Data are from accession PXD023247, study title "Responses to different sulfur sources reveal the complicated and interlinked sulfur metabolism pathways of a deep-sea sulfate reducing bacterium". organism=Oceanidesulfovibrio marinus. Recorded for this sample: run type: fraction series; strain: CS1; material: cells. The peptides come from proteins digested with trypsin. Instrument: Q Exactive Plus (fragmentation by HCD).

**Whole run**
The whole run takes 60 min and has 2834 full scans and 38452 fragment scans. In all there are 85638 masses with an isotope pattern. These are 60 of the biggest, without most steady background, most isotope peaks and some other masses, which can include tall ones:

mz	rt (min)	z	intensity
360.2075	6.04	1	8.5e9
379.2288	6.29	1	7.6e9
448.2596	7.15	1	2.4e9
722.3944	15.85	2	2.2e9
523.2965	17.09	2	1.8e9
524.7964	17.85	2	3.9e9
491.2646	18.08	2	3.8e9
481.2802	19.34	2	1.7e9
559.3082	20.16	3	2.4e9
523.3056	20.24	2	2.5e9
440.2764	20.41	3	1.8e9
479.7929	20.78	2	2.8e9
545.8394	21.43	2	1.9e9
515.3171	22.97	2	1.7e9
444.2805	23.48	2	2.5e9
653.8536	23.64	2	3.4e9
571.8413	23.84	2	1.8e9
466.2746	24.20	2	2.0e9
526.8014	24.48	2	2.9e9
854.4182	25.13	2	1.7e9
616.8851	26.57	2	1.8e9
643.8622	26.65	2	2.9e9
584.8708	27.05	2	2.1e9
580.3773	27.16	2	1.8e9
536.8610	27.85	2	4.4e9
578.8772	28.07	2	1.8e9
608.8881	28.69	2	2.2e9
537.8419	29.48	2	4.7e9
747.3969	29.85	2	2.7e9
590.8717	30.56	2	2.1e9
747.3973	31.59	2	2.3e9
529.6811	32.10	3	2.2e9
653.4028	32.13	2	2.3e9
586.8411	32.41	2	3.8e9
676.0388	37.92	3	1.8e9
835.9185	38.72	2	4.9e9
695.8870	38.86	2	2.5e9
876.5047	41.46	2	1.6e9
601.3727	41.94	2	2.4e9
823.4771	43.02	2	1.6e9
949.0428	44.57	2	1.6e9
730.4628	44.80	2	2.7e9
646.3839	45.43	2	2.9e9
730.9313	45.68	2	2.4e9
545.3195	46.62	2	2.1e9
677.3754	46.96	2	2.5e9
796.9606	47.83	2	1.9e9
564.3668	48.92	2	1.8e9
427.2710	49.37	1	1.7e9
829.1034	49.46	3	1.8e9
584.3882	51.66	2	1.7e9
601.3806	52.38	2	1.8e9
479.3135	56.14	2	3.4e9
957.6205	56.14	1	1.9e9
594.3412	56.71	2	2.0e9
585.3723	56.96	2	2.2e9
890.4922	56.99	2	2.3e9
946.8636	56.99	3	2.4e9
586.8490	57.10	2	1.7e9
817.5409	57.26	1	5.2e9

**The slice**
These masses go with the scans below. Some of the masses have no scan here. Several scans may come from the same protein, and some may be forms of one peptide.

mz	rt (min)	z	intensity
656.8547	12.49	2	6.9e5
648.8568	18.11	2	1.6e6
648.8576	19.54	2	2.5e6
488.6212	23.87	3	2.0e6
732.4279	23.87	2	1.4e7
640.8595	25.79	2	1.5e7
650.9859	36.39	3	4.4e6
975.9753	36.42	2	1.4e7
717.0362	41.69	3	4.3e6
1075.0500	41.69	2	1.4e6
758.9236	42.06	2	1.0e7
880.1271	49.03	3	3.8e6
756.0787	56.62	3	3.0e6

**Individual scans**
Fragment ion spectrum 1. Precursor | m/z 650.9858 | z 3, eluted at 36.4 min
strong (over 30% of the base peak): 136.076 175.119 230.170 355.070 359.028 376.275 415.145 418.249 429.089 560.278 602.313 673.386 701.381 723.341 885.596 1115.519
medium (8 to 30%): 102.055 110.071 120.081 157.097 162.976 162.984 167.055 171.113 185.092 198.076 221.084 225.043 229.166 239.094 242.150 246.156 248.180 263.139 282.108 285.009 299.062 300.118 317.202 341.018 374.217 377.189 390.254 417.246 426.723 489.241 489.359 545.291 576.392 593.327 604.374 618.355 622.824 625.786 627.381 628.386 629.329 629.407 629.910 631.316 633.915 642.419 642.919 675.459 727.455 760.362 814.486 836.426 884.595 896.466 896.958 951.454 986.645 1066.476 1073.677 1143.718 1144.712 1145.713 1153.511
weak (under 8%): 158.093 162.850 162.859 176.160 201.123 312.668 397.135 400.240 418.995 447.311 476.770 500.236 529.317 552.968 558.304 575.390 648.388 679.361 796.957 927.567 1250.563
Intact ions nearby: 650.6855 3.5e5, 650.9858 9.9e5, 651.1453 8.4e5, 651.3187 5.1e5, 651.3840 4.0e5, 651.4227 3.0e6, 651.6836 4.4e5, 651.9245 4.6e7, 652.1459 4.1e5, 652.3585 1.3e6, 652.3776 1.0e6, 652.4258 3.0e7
Proposed sequence: (tmt)-WEGVPSDDLYANEAR
Confidence in the match: high
Fragment assignments: {"102.06": "imm(E)", "136.08": "imm(Y)", "158.09": "y1-NH3", "175.12": "y1", "230.17": "whole tag", "246.16": "y2", "282.11": "internal PSD-H2O", "300.12": "internal PSD", "415.15": "internal PSDD", "489.24": "y4", "545.29": "b2", "560.28": "y5", "602.31": "b3", "625.79": "y11²⁺", "673.39": "a4", "701.38": "b4", "723.34": "y6", "836.43": "y7", "951.45": "y8", "1066.48": "y9", "1115.52": "b8", "1153.51": "y10", "1250.56": "y11"}
Another precursor seems to contribute: (tmt)-STPIVSLK(tmt) (2+, m/z 651.92): y1 376.28, b2 418.25, y2 489.36, y3 576.39, b4 628.39, y4 675.46, b5 727.46, b6 814.49, y6 885.60, b7 927.57, y7 986.65

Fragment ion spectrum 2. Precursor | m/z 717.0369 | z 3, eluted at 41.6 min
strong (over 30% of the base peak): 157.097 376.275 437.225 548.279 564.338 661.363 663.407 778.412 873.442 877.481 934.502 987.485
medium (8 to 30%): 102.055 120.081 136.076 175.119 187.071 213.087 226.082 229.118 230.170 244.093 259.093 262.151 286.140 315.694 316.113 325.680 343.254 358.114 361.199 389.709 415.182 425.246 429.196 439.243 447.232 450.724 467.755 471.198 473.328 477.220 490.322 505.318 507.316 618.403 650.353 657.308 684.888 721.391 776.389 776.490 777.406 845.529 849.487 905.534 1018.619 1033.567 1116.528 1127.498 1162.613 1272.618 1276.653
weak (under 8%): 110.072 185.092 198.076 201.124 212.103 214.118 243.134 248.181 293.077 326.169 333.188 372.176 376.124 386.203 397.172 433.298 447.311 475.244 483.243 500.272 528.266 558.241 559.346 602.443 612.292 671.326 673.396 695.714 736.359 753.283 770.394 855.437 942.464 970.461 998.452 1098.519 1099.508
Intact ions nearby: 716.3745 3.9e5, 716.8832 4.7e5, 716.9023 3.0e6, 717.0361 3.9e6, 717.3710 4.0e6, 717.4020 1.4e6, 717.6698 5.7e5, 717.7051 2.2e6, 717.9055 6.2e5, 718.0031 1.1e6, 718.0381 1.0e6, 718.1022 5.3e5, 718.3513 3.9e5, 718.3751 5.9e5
Proposed sequence: (tmt)-LFC(cam)AGVGVENPDITNASR
Confidence in the match: high
Fragment assignments: {"102.06": "imm(E)", "120.08": "imm(F)", "157.10": "internal GV", "175.12": "y1", "185.09": "internal PD-CO", "201.12": "internal VE-CO", "212.10": "internal NP", "213.09": "internal PD", "214.12": "internal GVG", "226.08": "internal EN-H2O", "229.12": "internal VE", "230.17": "whole tag", "244.09": "internal EN", "262.15": "y2", "286.14": "internal GVE", "326.17": "internal PDI", "333.19": "y3", "343.25": "b1", "437.23": "y8²⁺", "447.23": "y4", "490.32": "b2", "548.28": "y5", "650.35": "b3", "661.36": "y6", "721.39": "b4", "776.39": "y7", "778.41": "b5", "849.49": "a6", "855.44": "y8-H2O", "873.44": "y8", "877.48": "b6", "934.50": "b7", "970.46": "y9-NH3", "987.49": "y9", "1033.57": "b8", "1098.52": "y10-H2O", "1099.51": "y10-NH3", "1116.53": "y10", "1162.61": "b9", "1272.62": "y12", "1276.65": "b10"}

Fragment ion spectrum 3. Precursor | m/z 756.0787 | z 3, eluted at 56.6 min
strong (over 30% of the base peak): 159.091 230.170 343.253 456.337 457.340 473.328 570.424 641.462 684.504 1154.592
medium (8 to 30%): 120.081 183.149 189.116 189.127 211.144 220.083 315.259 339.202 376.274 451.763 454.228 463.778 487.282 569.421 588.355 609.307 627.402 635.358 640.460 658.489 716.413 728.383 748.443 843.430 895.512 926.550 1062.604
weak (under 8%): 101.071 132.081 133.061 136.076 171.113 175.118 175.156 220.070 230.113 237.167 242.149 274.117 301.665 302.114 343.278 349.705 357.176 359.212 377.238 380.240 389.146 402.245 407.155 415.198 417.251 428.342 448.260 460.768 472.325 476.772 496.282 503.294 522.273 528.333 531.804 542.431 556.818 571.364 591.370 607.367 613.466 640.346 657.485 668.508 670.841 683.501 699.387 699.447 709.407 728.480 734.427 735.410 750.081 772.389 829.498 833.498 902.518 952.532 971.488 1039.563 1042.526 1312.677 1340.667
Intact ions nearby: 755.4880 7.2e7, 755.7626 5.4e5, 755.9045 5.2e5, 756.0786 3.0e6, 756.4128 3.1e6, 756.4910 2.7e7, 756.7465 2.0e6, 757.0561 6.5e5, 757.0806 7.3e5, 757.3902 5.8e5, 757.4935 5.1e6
Proposed sequence: (tmt)-EYILFGSDWPLQDPK(tmt)
Confidence in the match: high
Fragment assignments: {"101.07": "imm(Q)", "120.08": "imm(F)", "136.08": "imm(Y)", "159.09": "imm(W)", "230.17": "whole tag", "237.17": "y2²⁺", "339.20": "internal PLQ", "349.71": "y4-H2O²⁺", "357.18": "internal LQD", "359.21": "b1", "376.27": "y1", "389.15": "internal SDW", "407.16": "internal FGSD", "454.23": "internal PLQD", "463.78": "y6²⁺", "473.33": "y2", "522.27": "b2", "556.82": "y7²⁺", "588.36": "y3", "607.37": "a3", "635.36": "b3", "699.39": "y4-NH3", "716.41": "y4", "748.44": "b4", "829.50": "y5", "895.51": "b5", "926.55": "y6", "952.53": "b6", "1039.56": "b7", "1154.59": "b8", "1312.68": "a9", "1340.67": "b9"}

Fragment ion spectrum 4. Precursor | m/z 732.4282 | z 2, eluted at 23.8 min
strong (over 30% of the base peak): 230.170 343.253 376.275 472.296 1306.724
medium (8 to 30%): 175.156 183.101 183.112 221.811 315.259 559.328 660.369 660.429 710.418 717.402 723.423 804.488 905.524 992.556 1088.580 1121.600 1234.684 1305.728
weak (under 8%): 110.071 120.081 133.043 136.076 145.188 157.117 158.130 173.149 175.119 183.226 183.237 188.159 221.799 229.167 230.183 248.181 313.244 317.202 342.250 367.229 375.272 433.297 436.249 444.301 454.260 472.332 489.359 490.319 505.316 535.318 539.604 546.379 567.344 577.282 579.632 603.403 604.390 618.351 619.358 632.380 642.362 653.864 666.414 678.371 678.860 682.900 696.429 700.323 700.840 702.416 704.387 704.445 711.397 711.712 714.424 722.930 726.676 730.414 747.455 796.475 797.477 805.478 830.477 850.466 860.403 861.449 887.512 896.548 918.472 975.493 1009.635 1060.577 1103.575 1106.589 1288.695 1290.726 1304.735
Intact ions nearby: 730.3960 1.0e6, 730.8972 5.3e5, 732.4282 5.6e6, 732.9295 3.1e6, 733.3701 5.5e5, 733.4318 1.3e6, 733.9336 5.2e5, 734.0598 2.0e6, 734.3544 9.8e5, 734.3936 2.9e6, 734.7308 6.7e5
Proposed sequence: (tmt)-IESTGSGGGLK(tmt)
Confidence in the match: high
Fragment assignments: {"230.17": "whole tag", "315.26": "a1", "343.25": "b1", "376.28": "y1", "444.30": "a2", "472.30": "b2", "472.33": "y2-NH3", "489.36": "y2", "546.38": "y3", "559.33": "b3", "603.40": "y4", "642.36": "b4-H2O", "660.43": "y5", "717.40": "b5", "723.42": "prec-H2O²⁺", "747.46": "y6", "861.45": "b7", "887.51": "y8-H2O", "905.52": "y8", "918.47": "b8", "975.49": "b9", "992.56": "y9", "1060.58": "a10", "1088.58": "b10", "1121.60": "y10"}

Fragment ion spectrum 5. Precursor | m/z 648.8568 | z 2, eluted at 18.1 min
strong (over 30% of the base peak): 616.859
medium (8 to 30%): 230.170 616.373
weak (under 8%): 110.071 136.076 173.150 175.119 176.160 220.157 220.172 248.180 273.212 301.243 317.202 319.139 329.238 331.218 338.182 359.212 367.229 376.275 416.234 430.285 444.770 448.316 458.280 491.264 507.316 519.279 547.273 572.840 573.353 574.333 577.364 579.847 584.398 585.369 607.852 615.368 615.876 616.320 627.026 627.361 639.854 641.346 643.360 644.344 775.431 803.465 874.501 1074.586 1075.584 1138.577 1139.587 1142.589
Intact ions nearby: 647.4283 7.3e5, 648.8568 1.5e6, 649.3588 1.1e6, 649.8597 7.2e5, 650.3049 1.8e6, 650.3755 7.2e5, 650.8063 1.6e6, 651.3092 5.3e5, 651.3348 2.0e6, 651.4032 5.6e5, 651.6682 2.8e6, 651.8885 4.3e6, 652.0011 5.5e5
Proposed sequence: (tmt)-EVGQM(ox)MK(tmt)
Confidence in the match: fairly high
Fragment assignments: {"230.17": "whole tag", "331.22": "a1", "359.21": "b1", "376.28": "y1", "430.29": "a2", "458.28": "b2", "507.32": "y2", "615.37": "a4", "616.86": "prec-CH4SO²⁺", "639.85": "prec-H2O²⁺", "643.36": "b4", "775.43": "y5-CH4SO", "874.50": "y6-CH4SO"}

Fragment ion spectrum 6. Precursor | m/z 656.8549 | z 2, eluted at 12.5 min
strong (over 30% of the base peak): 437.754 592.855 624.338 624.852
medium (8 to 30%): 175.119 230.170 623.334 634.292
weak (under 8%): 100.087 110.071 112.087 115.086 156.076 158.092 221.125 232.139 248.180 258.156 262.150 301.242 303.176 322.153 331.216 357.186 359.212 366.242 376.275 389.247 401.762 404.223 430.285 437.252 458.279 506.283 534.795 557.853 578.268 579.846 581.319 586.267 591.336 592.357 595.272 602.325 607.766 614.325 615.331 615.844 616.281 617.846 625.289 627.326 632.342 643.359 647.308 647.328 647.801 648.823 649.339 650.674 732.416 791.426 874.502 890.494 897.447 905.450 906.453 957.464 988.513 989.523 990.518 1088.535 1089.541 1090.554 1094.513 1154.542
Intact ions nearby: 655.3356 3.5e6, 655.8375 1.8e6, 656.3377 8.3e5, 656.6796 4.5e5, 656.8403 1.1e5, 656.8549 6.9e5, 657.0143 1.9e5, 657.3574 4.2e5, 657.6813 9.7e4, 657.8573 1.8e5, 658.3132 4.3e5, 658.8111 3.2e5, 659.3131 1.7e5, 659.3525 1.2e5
Against scan 5, the neutral mass is about 16.00 Da heavier. Shared peaks include scan 5's b1, b2, b4 and y1.
Proposed sequence: (tmt)-EVGQM(ox)M(ox)K(tmt)
Confidence in the match: fairly high
Fragment assignments: {"230.17": "whole tag", "331.22": "a1", "359.21": "b1", "376.28": "y1", "430.29": "a2", "458.28": "b2", "506.28": "y2-NH3", "624.85": "prec-CH4SO²⁺", "643.36": "b4", "791.43": "y5-CH4SO", "890.49": "y6-CH4SO"}

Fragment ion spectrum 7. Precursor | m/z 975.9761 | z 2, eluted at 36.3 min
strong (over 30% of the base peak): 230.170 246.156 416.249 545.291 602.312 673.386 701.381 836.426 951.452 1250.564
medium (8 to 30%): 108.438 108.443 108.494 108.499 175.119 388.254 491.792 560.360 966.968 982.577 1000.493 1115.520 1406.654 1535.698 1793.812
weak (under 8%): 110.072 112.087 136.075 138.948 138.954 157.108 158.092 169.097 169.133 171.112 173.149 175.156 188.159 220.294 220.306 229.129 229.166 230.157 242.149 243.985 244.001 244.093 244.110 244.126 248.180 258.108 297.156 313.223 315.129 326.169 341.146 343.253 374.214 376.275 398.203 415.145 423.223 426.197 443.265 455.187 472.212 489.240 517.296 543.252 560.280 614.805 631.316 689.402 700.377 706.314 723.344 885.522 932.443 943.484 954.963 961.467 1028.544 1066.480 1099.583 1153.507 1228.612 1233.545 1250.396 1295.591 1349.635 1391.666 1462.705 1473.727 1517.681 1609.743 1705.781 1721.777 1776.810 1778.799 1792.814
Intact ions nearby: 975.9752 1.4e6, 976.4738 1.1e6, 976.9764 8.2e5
Same neutral mass as scan 1, at another charge and at about the same time. The peaks in common include that scan's y4, y5, y6, y7, y8, y9, y10 and y11.
Proposed sequence: (tmt)-WEGVPSDDLYANEAR
Confidence in the match: high
Fragment assignments: {"112.09": "imm(R-NH3)", "136.08": "imm(Y)", "157.11": "y1-H2O", "158.09": "y1-NH3", "175.12": "y1", "229.13": "y2-NH3", "230.17": "whole tag", "244.09": "internal NE", "246.16": "y2", "315.13": "internal ANE", "388.25": "a1", "415.15": "internal PSDD", "416.25": "b1", "472.21": "y4-NH3", "489.24": "y4", "517.30": "a2", "543.25": "y5-NH3", "545.29": "b2", "560.28": "y5", "602.31": "b3", "673.39": "a4", "701.38": "b4", "706.31": "y6-NH3", "723.34": "y6", "836.43": "y7", "951.45": "y8", "966.97": "prec-H2O²⁺", "1000.49": "b7", "1066.48": "y9", "1115.52": "b8", "1153.51": "y10", "1228.61": "b9", "1233.55": "y11-NH3", "1250.56": "y11", "1349.64": "y12", "1391.67": "b10", "1406.65": "y13", "1462.71": "b11", "1517.68": "y14-H2O", "1535.70": "y14", "1705.78": "b13"}

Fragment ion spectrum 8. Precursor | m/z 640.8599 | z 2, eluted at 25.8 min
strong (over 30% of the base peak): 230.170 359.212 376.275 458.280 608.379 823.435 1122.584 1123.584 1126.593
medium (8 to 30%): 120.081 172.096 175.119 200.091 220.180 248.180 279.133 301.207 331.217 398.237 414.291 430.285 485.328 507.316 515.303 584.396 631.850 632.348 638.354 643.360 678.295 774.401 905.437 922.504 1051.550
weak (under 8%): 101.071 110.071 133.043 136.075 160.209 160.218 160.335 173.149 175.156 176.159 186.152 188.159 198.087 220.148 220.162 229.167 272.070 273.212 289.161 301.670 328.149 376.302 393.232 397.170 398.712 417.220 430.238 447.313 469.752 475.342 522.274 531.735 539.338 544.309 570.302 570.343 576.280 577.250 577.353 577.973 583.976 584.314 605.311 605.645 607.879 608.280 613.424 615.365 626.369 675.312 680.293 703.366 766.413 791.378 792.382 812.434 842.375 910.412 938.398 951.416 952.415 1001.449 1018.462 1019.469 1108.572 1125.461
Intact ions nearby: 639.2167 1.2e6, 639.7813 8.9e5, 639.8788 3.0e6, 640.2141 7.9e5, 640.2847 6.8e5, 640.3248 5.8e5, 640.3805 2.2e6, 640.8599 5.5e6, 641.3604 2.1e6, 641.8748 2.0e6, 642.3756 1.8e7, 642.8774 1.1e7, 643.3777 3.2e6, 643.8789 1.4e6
Relative to scan 5, this peptide measures about 15.99 Da lighter. Recurring here: that scan's b1, b2, b4, y1 and y2.
Proposed sequence: (tmt)-EVGQMMK(tmt)
Confidence in the match: high
Fragment assignments: {"101.07": "imm(Q)", "230.17": "whole tag", "331.22": "a1", "359.21": "b1", "376.28": "y1", "430.29": "a2", "458.28": "b2", "507.32": "y2", "515.30": "b3", "615.37": "a4", "631.85": "prec-H2O²⁺", "632.35": "prec-NH3²⁺", "638.35": "y3", "643.36": "b4", "766.41": "y4", "774.40": "b5", "823.44": "y5", "905.44": "b6", "922.50": "y6"}

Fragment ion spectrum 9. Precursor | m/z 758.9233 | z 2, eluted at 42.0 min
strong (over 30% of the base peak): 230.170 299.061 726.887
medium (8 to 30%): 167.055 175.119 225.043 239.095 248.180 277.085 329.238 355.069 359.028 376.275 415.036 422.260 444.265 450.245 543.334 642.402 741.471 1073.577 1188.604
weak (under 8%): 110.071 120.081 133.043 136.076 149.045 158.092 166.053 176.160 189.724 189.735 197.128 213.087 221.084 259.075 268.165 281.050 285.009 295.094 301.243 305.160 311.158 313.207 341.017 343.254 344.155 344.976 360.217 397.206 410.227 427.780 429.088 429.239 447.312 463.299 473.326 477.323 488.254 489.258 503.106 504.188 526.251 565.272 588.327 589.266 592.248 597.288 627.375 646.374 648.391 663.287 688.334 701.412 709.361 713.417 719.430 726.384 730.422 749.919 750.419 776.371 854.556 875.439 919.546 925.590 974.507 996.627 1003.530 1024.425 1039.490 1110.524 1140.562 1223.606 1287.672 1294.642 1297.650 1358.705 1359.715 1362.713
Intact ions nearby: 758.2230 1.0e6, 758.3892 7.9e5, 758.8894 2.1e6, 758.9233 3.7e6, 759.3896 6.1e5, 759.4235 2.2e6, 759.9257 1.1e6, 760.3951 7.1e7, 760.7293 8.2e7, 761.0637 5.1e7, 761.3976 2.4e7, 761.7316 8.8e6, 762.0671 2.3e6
Proposed sequence: (tmt)-VDVVVLAAC(cam)GER
Confidence in the match: high
Fragment assignments: {"133.04": "imm(C(cam))", "158.09": "y1-NH3", "175.12": "y1", "230.17": "whole tag", "301.24": "a1", "329.24": "b1", "344.16": "y3-NH3", "444.27": "b2", "504.19": "y4-NH3", "543.33": "b3", "592.25": "y5", "642.40": "b4", "663.29": "y6", "741.47": "b5", "749.92": "prec-H2O²⁺", "750.42": "prec-H2O²⁺ isotope", "776.37": "y7", "854.56": "b6", "875.44": "y8", "925.59": "b7", "974.51": "y9", "996.63": "b8", "1073.58": "y10", "1188.60": "y11"}
Another precursor seems to contribute: (tmt)-M(ox)YGILEDQFR (2+, m/z 758.89): y3 450.25, y4 565.27, b3 597.29, y9 1140.56

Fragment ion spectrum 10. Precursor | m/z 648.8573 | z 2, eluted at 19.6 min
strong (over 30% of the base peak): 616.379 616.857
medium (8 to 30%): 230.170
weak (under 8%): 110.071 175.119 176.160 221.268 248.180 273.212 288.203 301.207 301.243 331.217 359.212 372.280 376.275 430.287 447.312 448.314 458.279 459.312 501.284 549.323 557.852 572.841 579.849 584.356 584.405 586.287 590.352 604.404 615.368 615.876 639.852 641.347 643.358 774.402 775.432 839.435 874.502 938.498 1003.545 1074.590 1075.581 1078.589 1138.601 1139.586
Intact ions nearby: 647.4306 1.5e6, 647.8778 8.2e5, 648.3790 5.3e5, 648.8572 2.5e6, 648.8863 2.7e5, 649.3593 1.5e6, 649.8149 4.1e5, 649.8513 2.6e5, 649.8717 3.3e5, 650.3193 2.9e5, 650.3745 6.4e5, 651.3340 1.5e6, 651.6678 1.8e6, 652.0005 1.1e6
The same precursor as scan 5. A modification may sit on another residue here, which would move the fragments between the two sites. Shared peaks include that scan's b1, b2, b4 and y1.
Proposed sequence: (tmt)-EVGQMM(ox)K(tmt)
Confidence in the match: fairly high
Close rivals: (tmt)-EVGQM(ox)MK(tmt) (very low)
Fragment assignments, assuming the first: {"230.17": "whole tag", "331.22": "a1", "359.21": "b1", "376.28": "y1", "430.29": "a2", "458.28": "b2", "459.31": "y2-CH4SO", "590.35": "y3-CH4SO", "615.37": "a4", "616.86": "prec-CH4SO²⁺", "639.85": "prec-H2O²⁺", "643.36": "b4", "774.40": "b5", "775.43": "y5-CH4SO", "839.44": "y5", "874.50": "y6-CH4SO", "938.50": "y6"}

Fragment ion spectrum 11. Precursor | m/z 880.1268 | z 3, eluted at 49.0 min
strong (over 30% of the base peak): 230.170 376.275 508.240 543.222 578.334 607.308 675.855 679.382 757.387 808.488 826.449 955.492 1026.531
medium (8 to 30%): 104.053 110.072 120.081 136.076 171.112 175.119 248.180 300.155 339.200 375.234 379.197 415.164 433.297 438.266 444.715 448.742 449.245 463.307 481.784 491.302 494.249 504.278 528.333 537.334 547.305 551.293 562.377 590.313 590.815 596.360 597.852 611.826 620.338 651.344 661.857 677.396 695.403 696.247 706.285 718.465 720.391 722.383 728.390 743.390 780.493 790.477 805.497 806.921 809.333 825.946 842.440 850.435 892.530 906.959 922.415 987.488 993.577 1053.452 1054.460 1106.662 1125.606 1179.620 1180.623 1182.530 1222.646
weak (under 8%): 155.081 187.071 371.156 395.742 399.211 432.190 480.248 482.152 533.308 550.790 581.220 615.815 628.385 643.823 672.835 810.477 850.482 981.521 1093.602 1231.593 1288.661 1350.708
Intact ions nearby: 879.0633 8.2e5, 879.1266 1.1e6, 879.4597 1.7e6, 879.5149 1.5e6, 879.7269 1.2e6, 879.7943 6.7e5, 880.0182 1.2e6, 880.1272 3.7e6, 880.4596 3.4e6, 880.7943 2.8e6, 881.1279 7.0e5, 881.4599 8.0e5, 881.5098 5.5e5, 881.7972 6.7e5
Proposed sequence: (tmt)-AHVGTIPGMEQYVAEFTSDK(tmt)
Confidence in the match: high
Fragment assignments: {"104.05": "imm(M)", "110.07": "imm(H)", "120.08": "imm(F)", "136.08": "imm(Y)", "155.08": "internal PG", "171.11": "internal VA", "230.17": "whole tag", "300.16": "internal VAE", "339.20": "b5-H2O²⁺", "376.28": "y1", "395.74": "b6-H2O²⁺", "415.16": "internal PGME", "438.27": "b2", "481.78": "b8²⁺", "491.30": "y2", "537.33": "b3", "543.22": "internal PGMEQ", "547.31": "b9²⁺", "578.33": "y3", "611.83": "b10²⁺", "675.86": "b11²⁺", "677.40": "b5-H2O", "679.38": "y4", "695.40": "b5", "706.29": "internal PGMEQY", "757.39": "b12²⁺", "780.49": "a6", "790.48": "b6-H2O", "806.92": "b13²⁺", "808.49": "b6", "826.45": "y5", "842.44": "b14²⁺", "906.96": "b15²⁺", "955.49": "y6", "1026.53": "y7", "1093.60": "b9", "1125.61": "y8", "1222.65": "b10", "1288.66": "y9", "1350.71": "b11"}
Another precursor seems to contribute: (tmt)-HDFVC(cam)VIEGGLPTGDGGVYGK(tmt) (3+, m/z 879.13): y2 433.30, y3 596.36, b4 728.39, y8 981.52, b6 987.49, y10 1179.62

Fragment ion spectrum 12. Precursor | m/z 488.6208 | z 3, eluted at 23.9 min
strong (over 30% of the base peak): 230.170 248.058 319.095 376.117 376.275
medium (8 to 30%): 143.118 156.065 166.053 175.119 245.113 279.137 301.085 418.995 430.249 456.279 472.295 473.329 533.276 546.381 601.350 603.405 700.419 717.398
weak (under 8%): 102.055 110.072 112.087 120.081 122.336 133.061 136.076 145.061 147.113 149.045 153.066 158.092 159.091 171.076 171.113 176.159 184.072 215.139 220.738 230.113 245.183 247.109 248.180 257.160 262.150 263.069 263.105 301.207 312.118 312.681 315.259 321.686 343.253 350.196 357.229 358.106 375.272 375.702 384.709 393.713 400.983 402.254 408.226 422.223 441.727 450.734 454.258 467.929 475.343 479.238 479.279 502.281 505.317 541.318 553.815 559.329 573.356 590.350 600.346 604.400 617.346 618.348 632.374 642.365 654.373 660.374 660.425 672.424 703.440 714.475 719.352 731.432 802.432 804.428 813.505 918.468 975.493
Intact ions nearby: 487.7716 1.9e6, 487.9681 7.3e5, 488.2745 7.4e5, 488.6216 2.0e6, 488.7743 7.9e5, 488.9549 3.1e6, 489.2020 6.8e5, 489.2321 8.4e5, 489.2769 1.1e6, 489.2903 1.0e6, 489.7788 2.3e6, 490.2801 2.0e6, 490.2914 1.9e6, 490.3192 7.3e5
Same neutral mass as scan 4, at another charge and at about the same time. Recurring here: that scan's b3, b5, b8, b9, y1, y3, y4 and y5.
Proposed sequence: (tmt)-IESTGSGGGLK(tmt)
Confidence in the match: high
Fragment assignments: {"102.06": "imm(E)", "230.17": "whole tag", "245.18": "y2²⁺", "315.26": "a1", "343.25": "b1", "376.28": "y1", "472.30": "b2", "541.32": "b3-H2O", "546.38": "y3", "559.33": "b3", "603.41": "y4", "642.37": "b4-H2O", "660.37": "b4", "660.43": "y5", "717.40": "b5", "804.43": "b6", "918.47": "b8", "975.49": "b9"}

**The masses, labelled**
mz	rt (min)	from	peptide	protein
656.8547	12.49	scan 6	(tmt)-EVGQM(ox)M(ox)K(tmt)	atpA
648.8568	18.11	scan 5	(tmt)-EVGQM(ox)MK(tmt)	atpA
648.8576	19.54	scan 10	(tmt)-EVGQMM(ox)K(tmt) (site uncertain)	atpA
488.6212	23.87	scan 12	(tmt)-IESTGSGGGLK(tmt)	Phosphate ABC transporter substrate-binding protein (A0A6P1ZLP6)
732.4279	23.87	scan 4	(tmt)-IESTGSGGGLK(tmt)	Phosphate ABC transporter substrate-binding protein (A0A6P1ZLP6)
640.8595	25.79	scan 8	(tmt)-EVGQMMK(tmt)	atpA
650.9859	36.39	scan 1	(tmt)-WEGVPSDDLYANEAR	atpA
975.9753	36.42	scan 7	(tmt)-WEGVPSDDLYANEAR	atpA
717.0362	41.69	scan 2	(tmt)-LFC(cam)AGVGVENPDITNASR	Phosphate ABC transporter substrate-binding protein (A0A6P1ZLP6)
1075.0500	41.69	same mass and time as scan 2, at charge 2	(tmt)-LFC(cam)AGVGVENPDITNASR	Phosphate ABC transporter substrate-binding protein (A0A6P1ZLP6)
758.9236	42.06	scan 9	(tmt)-VDVVVLAAC(cam)GER	atpA
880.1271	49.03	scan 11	(tmt)-AHVGTIPGMEQYVAEFTSDK(tmt)	Phosphate ABC transporter substrate-binding protein (A0A6P1ZLP6)
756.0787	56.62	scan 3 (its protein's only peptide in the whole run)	(tmt)-EYILFGSDWPLQDPK(tmt)	Amidohydrolase (A0ABX6NG65) (rests on one peptide)

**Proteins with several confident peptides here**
- Scans 1, 5, 6, 7, 8, 9 and 10: 3 peptides of V-type ATP synthase alpha chain (atpA, A0ABX6NM12). These scans cover residues 35-49, 309-320 and 514-520 of its 646 residues.
- Scans 2, 4, 11 and 12: 3 peptides of Phosphate ABC transporter substrate-binding protein (DQK91_08895, A0A6P1ZLP6). These scans cover residues 59-87 and 290-309 of its 349 residues.